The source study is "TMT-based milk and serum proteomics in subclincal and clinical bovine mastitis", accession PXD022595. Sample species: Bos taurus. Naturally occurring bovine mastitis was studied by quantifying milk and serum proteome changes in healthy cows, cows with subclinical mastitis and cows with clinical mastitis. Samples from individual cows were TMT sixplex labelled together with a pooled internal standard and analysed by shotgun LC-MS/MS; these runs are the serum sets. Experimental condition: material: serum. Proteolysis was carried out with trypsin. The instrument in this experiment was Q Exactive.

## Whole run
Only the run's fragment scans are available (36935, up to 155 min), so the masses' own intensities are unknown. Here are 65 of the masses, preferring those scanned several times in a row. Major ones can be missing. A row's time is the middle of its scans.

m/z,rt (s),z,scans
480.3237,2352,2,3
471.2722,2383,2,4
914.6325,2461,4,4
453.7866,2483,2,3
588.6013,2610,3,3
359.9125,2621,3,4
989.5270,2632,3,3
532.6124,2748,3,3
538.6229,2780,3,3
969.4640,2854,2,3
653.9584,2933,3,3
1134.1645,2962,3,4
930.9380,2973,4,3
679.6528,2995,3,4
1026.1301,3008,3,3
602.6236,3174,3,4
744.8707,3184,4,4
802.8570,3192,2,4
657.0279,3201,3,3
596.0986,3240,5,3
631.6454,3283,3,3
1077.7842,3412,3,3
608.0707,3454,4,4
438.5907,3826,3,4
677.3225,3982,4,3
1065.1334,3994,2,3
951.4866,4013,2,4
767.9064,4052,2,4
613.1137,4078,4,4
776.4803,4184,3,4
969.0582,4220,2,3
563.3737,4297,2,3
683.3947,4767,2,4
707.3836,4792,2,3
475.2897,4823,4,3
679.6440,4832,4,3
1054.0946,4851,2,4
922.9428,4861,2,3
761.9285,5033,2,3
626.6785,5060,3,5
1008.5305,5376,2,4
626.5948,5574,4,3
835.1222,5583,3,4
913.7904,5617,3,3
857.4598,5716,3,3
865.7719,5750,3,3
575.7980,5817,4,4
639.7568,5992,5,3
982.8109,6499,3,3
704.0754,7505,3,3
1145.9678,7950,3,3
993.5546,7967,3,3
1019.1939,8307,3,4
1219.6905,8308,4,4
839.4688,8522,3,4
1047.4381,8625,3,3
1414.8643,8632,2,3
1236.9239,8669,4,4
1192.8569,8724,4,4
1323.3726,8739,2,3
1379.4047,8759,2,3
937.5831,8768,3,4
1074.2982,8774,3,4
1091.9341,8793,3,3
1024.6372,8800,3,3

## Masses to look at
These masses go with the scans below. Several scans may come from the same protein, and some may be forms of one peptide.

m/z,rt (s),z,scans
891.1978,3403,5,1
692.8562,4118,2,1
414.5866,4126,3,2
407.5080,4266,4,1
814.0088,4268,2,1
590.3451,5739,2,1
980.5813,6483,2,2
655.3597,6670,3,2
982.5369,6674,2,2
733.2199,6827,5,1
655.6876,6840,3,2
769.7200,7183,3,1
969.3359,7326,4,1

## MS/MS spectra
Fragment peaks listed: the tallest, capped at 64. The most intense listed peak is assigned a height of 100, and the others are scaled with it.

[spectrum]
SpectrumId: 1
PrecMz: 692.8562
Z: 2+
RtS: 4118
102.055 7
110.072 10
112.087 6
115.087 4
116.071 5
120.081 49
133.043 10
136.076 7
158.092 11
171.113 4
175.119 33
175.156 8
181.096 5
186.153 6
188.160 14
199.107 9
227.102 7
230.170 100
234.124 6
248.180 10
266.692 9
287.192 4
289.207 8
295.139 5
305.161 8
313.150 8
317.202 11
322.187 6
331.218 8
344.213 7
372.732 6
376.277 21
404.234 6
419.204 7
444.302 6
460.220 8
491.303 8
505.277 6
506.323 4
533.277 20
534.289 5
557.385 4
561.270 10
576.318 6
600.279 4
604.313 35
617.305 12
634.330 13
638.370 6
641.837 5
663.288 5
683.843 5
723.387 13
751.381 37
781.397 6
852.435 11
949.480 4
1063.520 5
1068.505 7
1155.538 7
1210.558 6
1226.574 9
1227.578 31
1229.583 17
Explained peaks: 230.17 is cleaved tag; 120.08 is immonium F; 751.38 is b5+; 604.31 is b4+; 175.12 is y1+; 533.28 is b3+; 723.39 is a5+; 634.33 is y5+; 617.31 is y5-NH3+; 317.20 is b1+; 158.09 is y1-NH3+; 852.44 is y7+; 199.11 is int PT; 313.15 is int PTN; 289.21 is a1+; 460.22 is int FPTN; 305.16 is y2-NH3+; 419.20 is y3-NH3+; 1068.51 is y9+; 102.06 is immonium E; 505.28 is a3+; 781.40 is y6+; 576.32 is a4+; 112.09 is immonium R-NH3; 404.23 is b2+; 322.19 is y2+; 181.10 is int PT-H2O; 1063.52 is b8+; 295.14 is int PTN-H2O; 949.48 is b7+; 171.11 is int PT-CO
ID: (tmt)-SSEAFPTNFR
ID confidence: 0.99

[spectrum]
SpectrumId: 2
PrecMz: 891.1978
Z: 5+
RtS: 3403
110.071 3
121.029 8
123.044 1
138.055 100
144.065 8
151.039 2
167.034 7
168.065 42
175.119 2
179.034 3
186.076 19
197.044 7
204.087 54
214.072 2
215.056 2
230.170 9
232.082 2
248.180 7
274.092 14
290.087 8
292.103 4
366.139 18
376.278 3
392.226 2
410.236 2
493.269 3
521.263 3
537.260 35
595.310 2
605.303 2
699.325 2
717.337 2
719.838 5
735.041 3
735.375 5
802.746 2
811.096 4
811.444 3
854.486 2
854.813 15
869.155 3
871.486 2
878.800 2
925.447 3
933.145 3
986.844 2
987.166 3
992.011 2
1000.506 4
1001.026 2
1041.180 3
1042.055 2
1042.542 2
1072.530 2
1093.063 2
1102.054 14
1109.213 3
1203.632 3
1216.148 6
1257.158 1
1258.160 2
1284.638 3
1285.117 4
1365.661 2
Explained peaks: 138.06 is ox HexNAc fragment; 204.09 is ox HexNAc; 168.07 is ox HexNAc-2H2O; 186.08 is ox HexNAc-H2O; 366.14 is ox HexHexNAc; 1102.05 is Y1++; 274.09 is ox NeuAc-H2O; 230.17 is cleaved tag; 144.07 is ox HexNAc fragment; 735.38 is Y1+++ isotope; 292.10 is ox NeuAc; 1000.51 is Y0++; 925.45 is b6+; 110.07 is immonium H; 735.04 is Y1+++; 376.28 is y1+; 1284.64 is Y3++; 1365.66 is Y4++; 802.75 is Y2+++; 1072.53 is b7+; 605.30 is b8++
ID: (tmt)-HTEQAEFHVSDNK(tmt), glycosylated (about 2450 Da of glycan, composition uncertain), taking the precursor as the M+2 isotope peak
ID confidence: 0.90

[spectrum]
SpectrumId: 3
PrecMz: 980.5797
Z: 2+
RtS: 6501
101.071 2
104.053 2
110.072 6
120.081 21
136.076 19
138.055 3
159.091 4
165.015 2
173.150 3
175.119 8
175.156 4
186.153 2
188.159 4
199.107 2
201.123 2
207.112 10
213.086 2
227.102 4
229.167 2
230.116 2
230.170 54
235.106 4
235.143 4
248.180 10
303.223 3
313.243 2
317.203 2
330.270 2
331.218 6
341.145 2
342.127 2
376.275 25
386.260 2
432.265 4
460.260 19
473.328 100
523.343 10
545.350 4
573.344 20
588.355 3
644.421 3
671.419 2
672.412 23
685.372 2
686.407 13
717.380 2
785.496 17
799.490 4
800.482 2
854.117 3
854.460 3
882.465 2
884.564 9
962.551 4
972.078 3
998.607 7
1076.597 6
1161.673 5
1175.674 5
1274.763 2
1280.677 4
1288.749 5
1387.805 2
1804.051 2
Explained peaks: 230.17 is cleaved tag; 376.28 is y1+; 672.41 is b4+; 120.08 is immonium F; 573.34 is b3+; 136.08 is immonium Y; 460.26 is b2+; 785.50 is b5+; 686.41 is y3+; 523.34 is y2+; 884.56 is b6+; 998.61 is b7+; 1076.60 is y6+; 331.22 is b1+; 1288.75 is y8+; 1175.67 is y7+; 1161.67 is b8+; 545.35 is a3+; 962.55 is y5+; 799.49 is y4+; 432.27 is a2+; 303.22 is a1+; 644.42 is a4+; 1274.76 is b9+; 1387.81 is y9+
ID: (tmt)-TELVLVNYIYFK(tmt)
ID confidence: 0.99

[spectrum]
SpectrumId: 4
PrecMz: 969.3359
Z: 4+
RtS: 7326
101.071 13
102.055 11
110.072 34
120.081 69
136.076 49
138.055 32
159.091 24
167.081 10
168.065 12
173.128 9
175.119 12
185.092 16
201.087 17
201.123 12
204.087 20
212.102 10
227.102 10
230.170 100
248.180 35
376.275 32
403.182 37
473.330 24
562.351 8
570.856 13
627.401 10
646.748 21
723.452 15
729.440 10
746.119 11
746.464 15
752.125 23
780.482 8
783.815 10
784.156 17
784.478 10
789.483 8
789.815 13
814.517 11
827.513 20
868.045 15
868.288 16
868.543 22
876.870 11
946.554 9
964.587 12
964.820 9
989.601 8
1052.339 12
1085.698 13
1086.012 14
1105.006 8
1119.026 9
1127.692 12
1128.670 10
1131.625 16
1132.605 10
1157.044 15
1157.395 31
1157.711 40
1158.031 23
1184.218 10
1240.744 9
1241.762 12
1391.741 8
Explained peaks: 230.17 is cleaved tag; 120.08 is immonium F; 403.18 is y4+; 752.13 is b16+++; 646.75 is b13+++; 827.51 is b18+++; 201.09 is y2-H2O+; 1131.63 is y9+; 1157.04 is b25+++; 101.07 is immonium Q; 789.82 is b17+++; 570.86 is b8++; 1127.69 is b16++; 1052.34 is b22+++; 102.06 is immonium E; 1184.22 is b17++; 627.40 is b9++; 1119.03 is b24+++; 562.35 is b8-NH3++
ID: (tmt)-VNRPFLIAIVLK(tmt)DTQSIIFLGK(tmt)VTNPSEA picked at isotope +3
ID confidence: 0.55
Alternatives: another sequence or form (0.45)

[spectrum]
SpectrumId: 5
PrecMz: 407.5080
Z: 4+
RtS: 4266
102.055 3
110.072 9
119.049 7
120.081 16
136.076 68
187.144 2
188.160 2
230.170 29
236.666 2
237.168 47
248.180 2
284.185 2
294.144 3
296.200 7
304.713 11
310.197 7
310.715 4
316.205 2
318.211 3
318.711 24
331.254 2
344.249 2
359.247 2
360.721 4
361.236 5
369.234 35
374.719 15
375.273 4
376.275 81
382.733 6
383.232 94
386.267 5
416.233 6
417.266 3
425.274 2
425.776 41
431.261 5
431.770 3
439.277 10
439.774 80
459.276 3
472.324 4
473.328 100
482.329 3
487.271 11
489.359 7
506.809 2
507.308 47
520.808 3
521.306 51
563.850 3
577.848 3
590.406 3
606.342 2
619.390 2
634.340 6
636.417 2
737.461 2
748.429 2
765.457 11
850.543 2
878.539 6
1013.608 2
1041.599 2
Explained peaks: 473.33 is y2+; 383.23 is b4++; 376.28 is y1+; 439.77 is b5++; 136.08 is immonium Y; 521.31 is b6++; 237.17 is y2++; 230.17 is cleaved tag; 318.71 is b3++; 374.72 is b4-NH3++; 765.46 is b4+; 110.07 is immonium H; 310.20 is b3-NH3++; 878.54 is b5+; 431.26 is b5-NH3++; 386.27 is b1+; 102.06 is immonium E; 577.85 is b7++; 482.33 is b2-NH3+; 850.54 is a5+; 1013.61 is a6+; 636.42 is b3+; 619.39 is b3-NH3+; 737.46 is a4+; 1041.60 is b6+; 748.43 is b4-NH3+; 359.25 is y1-NH3+
ID: (tmt)-RIHELYLPK(tmt)
ID confidence: 0.99

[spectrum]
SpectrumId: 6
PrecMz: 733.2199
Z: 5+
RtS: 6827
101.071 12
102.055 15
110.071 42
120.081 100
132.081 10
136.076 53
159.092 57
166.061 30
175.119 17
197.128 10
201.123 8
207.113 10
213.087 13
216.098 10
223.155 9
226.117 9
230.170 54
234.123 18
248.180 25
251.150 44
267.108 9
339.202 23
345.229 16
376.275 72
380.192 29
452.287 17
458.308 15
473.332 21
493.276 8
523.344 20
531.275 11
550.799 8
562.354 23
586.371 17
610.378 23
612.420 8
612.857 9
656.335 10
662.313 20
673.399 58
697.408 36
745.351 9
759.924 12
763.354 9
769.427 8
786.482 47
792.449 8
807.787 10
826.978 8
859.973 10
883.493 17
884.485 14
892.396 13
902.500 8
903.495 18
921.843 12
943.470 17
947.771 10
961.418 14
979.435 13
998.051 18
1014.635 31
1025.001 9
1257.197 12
Explained peaks: 120.08 is immonium F; 673.40 is y6+; 230.17 is cleaved tag; 136.08 is immonium Y; 786.48 is y7+; 251.15 is b2+; 110.07 is immonium H; 380.19 is b3+; 175.12 is y1+; 883.49 is b18+++; 586.37 is y5+; 102.06 is immonium E; 458.31 is y4+; 921.84 is b19+++; 101.07 is immonium Q; 656.34 is b5+; 807.79 is b16+++; 612.86 is y11-NH3++; 223.16 is a2+; 769.43 is b6+; 493.28 is b4+
ID: IHELYLPK(tmt)FSIK(tmt)SNYELNDILSQLGIR
ID confidence: 0.99

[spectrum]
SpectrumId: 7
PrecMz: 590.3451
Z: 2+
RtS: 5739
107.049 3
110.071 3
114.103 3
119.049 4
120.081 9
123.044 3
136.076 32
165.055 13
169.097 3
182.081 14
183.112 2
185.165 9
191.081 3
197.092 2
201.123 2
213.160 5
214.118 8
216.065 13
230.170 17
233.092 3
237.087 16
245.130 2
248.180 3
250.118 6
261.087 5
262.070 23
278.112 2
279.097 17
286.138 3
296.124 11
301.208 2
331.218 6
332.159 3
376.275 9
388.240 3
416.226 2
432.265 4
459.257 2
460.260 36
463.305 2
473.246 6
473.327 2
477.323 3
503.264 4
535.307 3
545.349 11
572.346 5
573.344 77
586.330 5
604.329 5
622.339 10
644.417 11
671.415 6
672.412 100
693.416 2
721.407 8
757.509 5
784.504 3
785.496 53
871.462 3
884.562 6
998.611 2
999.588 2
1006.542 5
Compared with scan 3, this peptide measures about 780.47 Da lighter. Shared peaks include scan 3's b1+, b2+, b3+, b4+, b5+, b6+ and b7+. Shifted by that mass: scan 3's y5+ to 182.08 (y1+ here), y6+ to 296.12 (y2+ here).
Explained peaks: 672.41 is b4+; 573.34 is b3+; 785.50 is b5+; 460.26 is b2+; 136.08 is immonium Y; 279.10 is y2-NH3+; 230.17 is cleaved tag; 182.08 is y1+; 296.12 is y2+; 644.42 is a4+; 545.35 is a3+; 185.17 is int LV-CO; 214.12 is int VN; 884.56 is b6+; 331.22 is b1+; 213.16 is int LV; 432.27 is a2+; 278.11 is y2-H2O+; 998.61 is b7+
ID: (tmt)-TELVLVNY
ID confidence: 0.99

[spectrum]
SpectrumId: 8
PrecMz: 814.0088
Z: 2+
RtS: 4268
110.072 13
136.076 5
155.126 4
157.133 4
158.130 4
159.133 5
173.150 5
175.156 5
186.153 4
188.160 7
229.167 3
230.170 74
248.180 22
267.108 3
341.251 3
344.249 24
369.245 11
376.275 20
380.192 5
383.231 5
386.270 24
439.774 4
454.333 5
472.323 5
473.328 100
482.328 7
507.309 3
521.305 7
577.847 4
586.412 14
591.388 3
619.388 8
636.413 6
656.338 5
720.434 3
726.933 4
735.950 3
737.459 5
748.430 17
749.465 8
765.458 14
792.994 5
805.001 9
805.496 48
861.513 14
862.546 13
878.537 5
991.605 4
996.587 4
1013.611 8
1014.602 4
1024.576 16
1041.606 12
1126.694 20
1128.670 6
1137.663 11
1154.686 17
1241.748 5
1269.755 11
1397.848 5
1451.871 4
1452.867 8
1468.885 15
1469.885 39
Same neutral mass as scan 5, in a different charge state and at about the same time. Recurring here: that scan's b4++, b5+, b5++, b6+, b6++, b7++, y1+ and y2+.
Explained peaks: 473.33 is y2+; 230.17 is cleaved tag; 805.50 is prec-NH3++; 386.27 is b1+; 376.28 is y1+; 1126.69 is a7+; 748.43 is b4-NH3+; 1154.69 is b7+; 1024.58 is b6-NH3+; 765.46 is b4+; 861.51 is b5-NH3+; 586.41 is y3+; 110.07 is immonium H; 1041.61 is b6+; 1137.66 is b7-NH3+; 805.00 is prec-H2O++; 1013.61 is a6+; 619.39 is b3-NH3+; 482.33 is b2-NH3+; 521.31 is b6++; 636.41 is b3+; 1128.67 is y7+; 380.19 is int IHE; 136.08 is immonium Y; 737.46 is a4+; 878.54 is b5+; 383.23 is b4++; 1241.75 is y8+; 991.61 is y6+; 577.85 is b7++; 439.77 is b5++; 267.11 is int HE
ID: (tmt)-RIHELYLPK(tmt)
ID confidence: 0.99

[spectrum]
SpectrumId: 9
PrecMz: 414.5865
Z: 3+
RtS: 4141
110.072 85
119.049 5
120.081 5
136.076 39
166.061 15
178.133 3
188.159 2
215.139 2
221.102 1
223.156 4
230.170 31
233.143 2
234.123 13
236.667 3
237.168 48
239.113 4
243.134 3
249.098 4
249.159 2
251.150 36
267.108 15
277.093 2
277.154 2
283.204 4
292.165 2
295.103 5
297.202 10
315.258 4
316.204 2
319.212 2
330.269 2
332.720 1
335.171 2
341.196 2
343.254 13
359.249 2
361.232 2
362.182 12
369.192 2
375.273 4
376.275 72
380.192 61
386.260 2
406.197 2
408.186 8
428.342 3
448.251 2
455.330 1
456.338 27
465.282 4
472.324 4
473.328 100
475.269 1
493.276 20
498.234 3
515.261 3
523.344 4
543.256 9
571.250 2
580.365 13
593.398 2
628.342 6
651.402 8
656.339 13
Against scan 5, this peptide measures about 385.27 Da lighter. The peaks in common include scan 5's y1+, y2+ and y2++. Shifted by that mass: scan 5's b3+ to 251.15 (b2+ here), b4+ to 380.19 (b3+ here), b5+ to 493.28 (b4+ here), b6+ to 656.34 (b5+ here).
Explained peaks: 473.33 is y2+; 110.07 is immonium H; 376.28 is y1+; 380.19 is b3+; 237.17 is y2++; 136.08 is immonium Y; 251.15 is b2+; 230.17 is cleaved tag; 493.28 is b4+; 267.11 is int HE; 656.34 is b5+; 362.18 is b3-H2O+; 543.26 is int HELY; 628.34 is a5+; 223.16 is a2+; 465.28 is a4+; 249.10 is int HE-H2O; 239.11 is int HE-CO; 243.13 is int EL; 215.14 is int EL-CO; 277.15 is int LY; 406.20 is int ELY; 359.25 is y1-NH3+; 249.16 is int LY-CO; 475.27 is b4-H2O+
ID: IHELYLPK(tmt)
ID confidence: 0.99

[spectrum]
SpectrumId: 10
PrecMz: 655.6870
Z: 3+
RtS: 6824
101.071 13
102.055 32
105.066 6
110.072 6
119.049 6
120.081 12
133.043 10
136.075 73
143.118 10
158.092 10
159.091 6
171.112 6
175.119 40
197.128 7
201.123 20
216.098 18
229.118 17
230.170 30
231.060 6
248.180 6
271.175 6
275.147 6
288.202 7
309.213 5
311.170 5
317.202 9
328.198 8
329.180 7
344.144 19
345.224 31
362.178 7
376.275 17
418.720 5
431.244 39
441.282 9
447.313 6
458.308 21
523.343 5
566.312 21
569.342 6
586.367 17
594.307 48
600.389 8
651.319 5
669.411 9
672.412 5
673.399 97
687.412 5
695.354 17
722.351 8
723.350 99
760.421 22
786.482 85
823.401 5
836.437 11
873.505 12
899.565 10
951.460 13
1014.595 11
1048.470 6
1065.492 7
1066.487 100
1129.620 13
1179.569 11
Compared with scan 6, this peptide measures about 1697.02 Da lighter. The peaks in common include scan 6's y1+, y4+, y5+, y6+ and y7+.
Explained peaks: 1066.49 is b7+; 723.35 is b4+; 673.40 is y6+; 786.48 is y7+; 136.08 is immonium Y; 594.31 is b3+; 175.12 is y1+; 431.24 is b2+; 102.06 is immonium E; 345.22 is y3+; 230.17 is cleaved tag; 458.31 is y4+; 566.31 is a3+; 201.12 is int LS; 344.14 is int LN(deam)D; 216.10 is int SQ; 695.35 is a4+; 229.12 is int LN(deam); 586.37 is y5+; 1129.62 is y10+; 951.46 is b6+; 101.07 is immonium Q; 836.44 is b5+; 1014.60 is y9+; 1179.57 is b8+; 899.57 is y8+; 143.12 is int LG-CO; 158.09 is y1-NH3+; 317.20 is b1+; 441.28 is y4-NH3+; 328.20 is y3-NH3+; 288.20 is y2+; 329.18 is int LSQ; 231.06 is int N(deam)D; 1048.47 is b7-H2O+; 569.34 is y5-NH3+; 171.11 is int LG; 271.18 is y2-NH3+; 311.17 is int LSQ-H2O
ID: (tmt)-SNYELN(deam)DILSQLGIR
ID confidence: 0.99

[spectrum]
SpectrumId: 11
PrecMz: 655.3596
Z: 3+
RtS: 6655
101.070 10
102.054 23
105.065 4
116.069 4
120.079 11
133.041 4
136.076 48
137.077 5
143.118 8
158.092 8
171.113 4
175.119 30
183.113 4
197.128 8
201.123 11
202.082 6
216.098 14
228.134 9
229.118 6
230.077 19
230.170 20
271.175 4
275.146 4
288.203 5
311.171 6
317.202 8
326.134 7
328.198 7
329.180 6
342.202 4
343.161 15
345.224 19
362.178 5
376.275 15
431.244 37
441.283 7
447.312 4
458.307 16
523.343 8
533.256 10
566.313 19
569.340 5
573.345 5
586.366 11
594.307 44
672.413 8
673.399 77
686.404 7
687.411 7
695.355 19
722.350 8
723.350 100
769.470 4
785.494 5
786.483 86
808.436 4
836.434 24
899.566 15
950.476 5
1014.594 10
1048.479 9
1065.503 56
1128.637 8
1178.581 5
Compared with scan 10, the neutral mass is about 0.98 Da lighter. Recurring here: that scan's y2+, y3+, y4+, y5+, y6+, y7+, y8+ and y9+. Shifted by that mass: that scan's b6+ to 950.48, b7+ to 1065.50, b8+ to 1178.58, y10+ to 1128.64.
Explained peaks: 723.35 is b4+; 786.48 is y7+; 673.40 is y6+; 1065.50 is b7+; 136.08 is immonium Y; 594.31 is b3+; 431.24 is b2+; 175.12 is y1+; 836.43 is b5+; 102.05 is immonium E; 230.17 is cleaved tag; 566.31 is a3+; 230.08 is int ND; 345.22 is y3+; 695.36 is a4+; 458.31 is y4+; 343.16 is int LND; 899.57 is y8+; 216.10 is int SQ; 201.12 is int LS; 586.37 is y5+; 101.07 is immonium Q; 1014.59 is y9+; 228.13 is int LN; 1048.48 is b7-NH3+; 158.09 is y1-NH3+; 1128.64 is y10+; 317.20 is b1+; 143.12 is int LG-CO; 441.28 is y4-NH3+; 328.20 is y3-NH3+; 229.12 is int DI; 311.17 is int LSQ-H2O; 202.08 is int ND-CO; 329.18 is int LSQ; 950.48 is b6+; 137.08 is immonium Y isotope; 1178.58 is b8+; 569.34 is y5-NH3+; 288.20 is y2+; 271.18 is y2-NH3+; 171.11 is int LG; 808.44 is a5+; 183.11 is int LS-H2O; 342.20 is int DIL
ID: (tmt)-SNYELNDILSQLGIR
ID confidence: 0.99
Looks chimeric with: (tmt)-TELVLVNYIYFK(tmt) (3+, m/z 654.06): 376.28 is y1+; 523.34 is y2+; 573.35 is b3+; 672.41 is b4+; 686.40 is y3+; 785.49 is b5+

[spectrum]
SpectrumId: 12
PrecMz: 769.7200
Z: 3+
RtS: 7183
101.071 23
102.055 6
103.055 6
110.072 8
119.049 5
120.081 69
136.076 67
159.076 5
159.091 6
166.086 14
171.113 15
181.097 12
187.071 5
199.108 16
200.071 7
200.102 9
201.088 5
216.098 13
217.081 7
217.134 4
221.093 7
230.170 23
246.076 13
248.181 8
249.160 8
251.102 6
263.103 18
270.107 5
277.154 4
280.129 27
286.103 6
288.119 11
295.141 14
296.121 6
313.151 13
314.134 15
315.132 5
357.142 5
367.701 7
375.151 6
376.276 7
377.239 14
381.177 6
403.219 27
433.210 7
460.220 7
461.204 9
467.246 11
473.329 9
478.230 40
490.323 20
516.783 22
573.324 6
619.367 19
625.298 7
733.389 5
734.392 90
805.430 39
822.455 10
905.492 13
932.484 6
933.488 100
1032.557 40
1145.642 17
Explained peaks: 933.49 is b6+; 734.39 is b4+; 120.08 is immonium F; 136.08 is immonium Y; 1032.56 is b7+; 478.23 is y4+; 805.43 is b5+; 280.13 is y2+; 101.07 is immonium Q; 230.17 is cleaved tag; 490.32 is b2+; 619.37 is b3+; 263.10 is y2-NH3+; 1145.64 is b8+; 199.11 is int PT; 171.11 is int PT-CO; 377.24 is b1+; 166.09 is y1+; 295.14 is int PTN-H2O; 905.49 is a6+; 313.15 is int PTN; 216.10 is int TN; 181.10 is int PT-H2O; 288.12 is int SEA; 200.10 is int AQ; 461.20 is y4-NH3+; 249.16 is int LY-CO; 460.22 is y4-H2O+; 217.08 is int SE; 625.30 is y5+; 102.06 is immonium E; 375.15 is int SSEA; 381.18 is y3+; 251.10 is int YS; 270.11 is int SEA-H2O; 201.09 is int EA; 187.07 is int DA; 315.13 is int DAQ; 159.08 is int DA-CO; 277.15 is int LY
ID: (tmt)-FIEDAQVLYSSEAFPTNF
ID confidence: 0.99

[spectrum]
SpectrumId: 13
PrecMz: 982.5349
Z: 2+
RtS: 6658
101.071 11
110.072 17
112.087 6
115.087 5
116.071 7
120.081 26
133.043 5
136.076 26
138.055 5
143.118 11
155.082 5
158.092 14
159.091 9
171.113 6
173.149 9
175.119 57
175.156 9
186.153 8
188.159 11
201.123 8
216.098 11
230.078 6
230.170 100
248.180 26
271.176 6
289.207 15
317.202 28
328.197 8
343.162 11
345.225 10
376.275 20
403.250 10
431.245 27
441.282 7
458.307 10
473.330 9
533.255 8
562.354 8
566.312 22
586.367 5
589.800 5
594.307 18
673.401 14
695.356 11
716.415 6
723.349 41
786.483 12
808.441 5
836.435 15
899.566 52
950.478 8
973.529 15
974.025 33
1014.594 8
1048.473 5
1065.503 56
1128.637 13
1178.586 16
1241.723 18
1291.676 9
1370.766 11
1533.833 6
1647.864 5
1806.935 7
Same neutral mass as scan 11, at another charge and at about the same time. The peaks in common include scan 11's y3+, y4+, y5+, y6+, y7+, y8+, y9+ and y10+.
Explained peaks: 230.17 is cleaved tag; 175.12 is y1+; 1065.50 is b7+; 899.57 is y8+; 723.35 is b4+; 974.03 is prec-NH3++; 317.20 is b1+; 431.25 is b2+; 136.08 is immonium Y; 566.31 is a3+; 594.31 is b3+; 1241.72 is y11+; 1178.59 is b8+; 973.53 is prec-H2O++; 836.44 is b5+; 289.21 is a1+; 673.40 is y6+; 158.09 is y1-NH3+; 1128.64 is y10+; 786.48 is y7+; 343.16 is int LND; 695.36 is a4+; 101.07 is immonium Q; 1370.77 is y12+; 143.12 is int LG-CO; 216.10 is int SQ; 403.25 is a2+; 345.23 is y3+; 458.31 is y4+; 1291.68 is b9+; 950.48 is b6+; 328.20 is y3-NH3+; 1014.59 is y9+; 201.12 is int LS; 441.28 is y4-NH3+; 271.18 is y2-NH3+; 230.08 is int ND; 112.09 is immonium R-NH3; 1533.83 is y13+; 171.11 is int LG; 1048.47 is b7-NH3+; 586.37 is y5+; 808.44 is a5+; 1647.86 is y14+
ID: (tmt)-SNYELNDILSQLGIR
ID confidence: 0.99

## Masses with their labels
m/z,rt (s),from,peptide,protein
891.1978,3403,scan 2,"(tmt)-HTEQAEFHVSDNK(tmt) plus an N-glycan near 2450 Da; its composition is open, taking the precursor as the M+2 isotope peak",SERPINA3-1 (or a close relative)
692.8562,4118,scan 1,(tmt)-SSEAFPTNFR,SERPINA3-1 (or a close relative)
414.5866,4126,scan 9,IHELYLPK(tmt),SERPINA3-1 (or a close relative)
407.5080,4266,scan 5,(tmt)-RIHELYLPK(tmt),SERPINA3-1 (or a close relative)
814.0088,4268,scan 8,(tmt)-RIHELYLPK(tmt),SERPINA3-1 (or a close relative)
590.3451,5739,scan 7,(tmt)-TELVLVNY,SERPINA3-1 (or a close relative)
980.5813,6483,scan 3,(tmt)-TELVLVNYIYFK(tmt),SERPINA3-1 (or a close relative)
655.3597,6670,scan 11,(tmt)-SNYELNDILSQLGIR,SERPINA3-1 (or a close relative)
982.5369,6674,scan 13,(tmt)-SNYELNDILSQLGIR,SERPINA3-1 (or a close relative)
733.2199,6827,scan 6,IHELYLPK(tmt)FSIK(tmt)SNYELNDILSQLGIR,SERPINA3-1 (or a close relative)
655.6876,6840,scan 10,(tmt)-SNYELN(deam)DILSQLGIR,SERPINA3-1 (or a close relative)
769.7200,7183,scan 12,(tmt)-FIEDAQVLYSSEAFPTNF,SERPINA3-1 (or a close relative)
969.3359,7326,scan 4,(tmt)-VNRPFLIAIVLK(tmt)DTQSIIFLGK(tmt)VTNPSEA picked at isotope +3 (uncertain),"SERPINA3-1, if the peptide is right"

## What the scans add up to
- Scans 1, 2, 3, 5, 6, 7, 8, 9, 10, 11, 12 and 13: 9 peptides of Serpin A3-1 (SERPINA3-1, Q9TTE1). These scans cover residues 147-165, 197-208, 219-231 and 300-327 of its 411 residues. Each could also come from a close relative. Scan 4 may belong here too.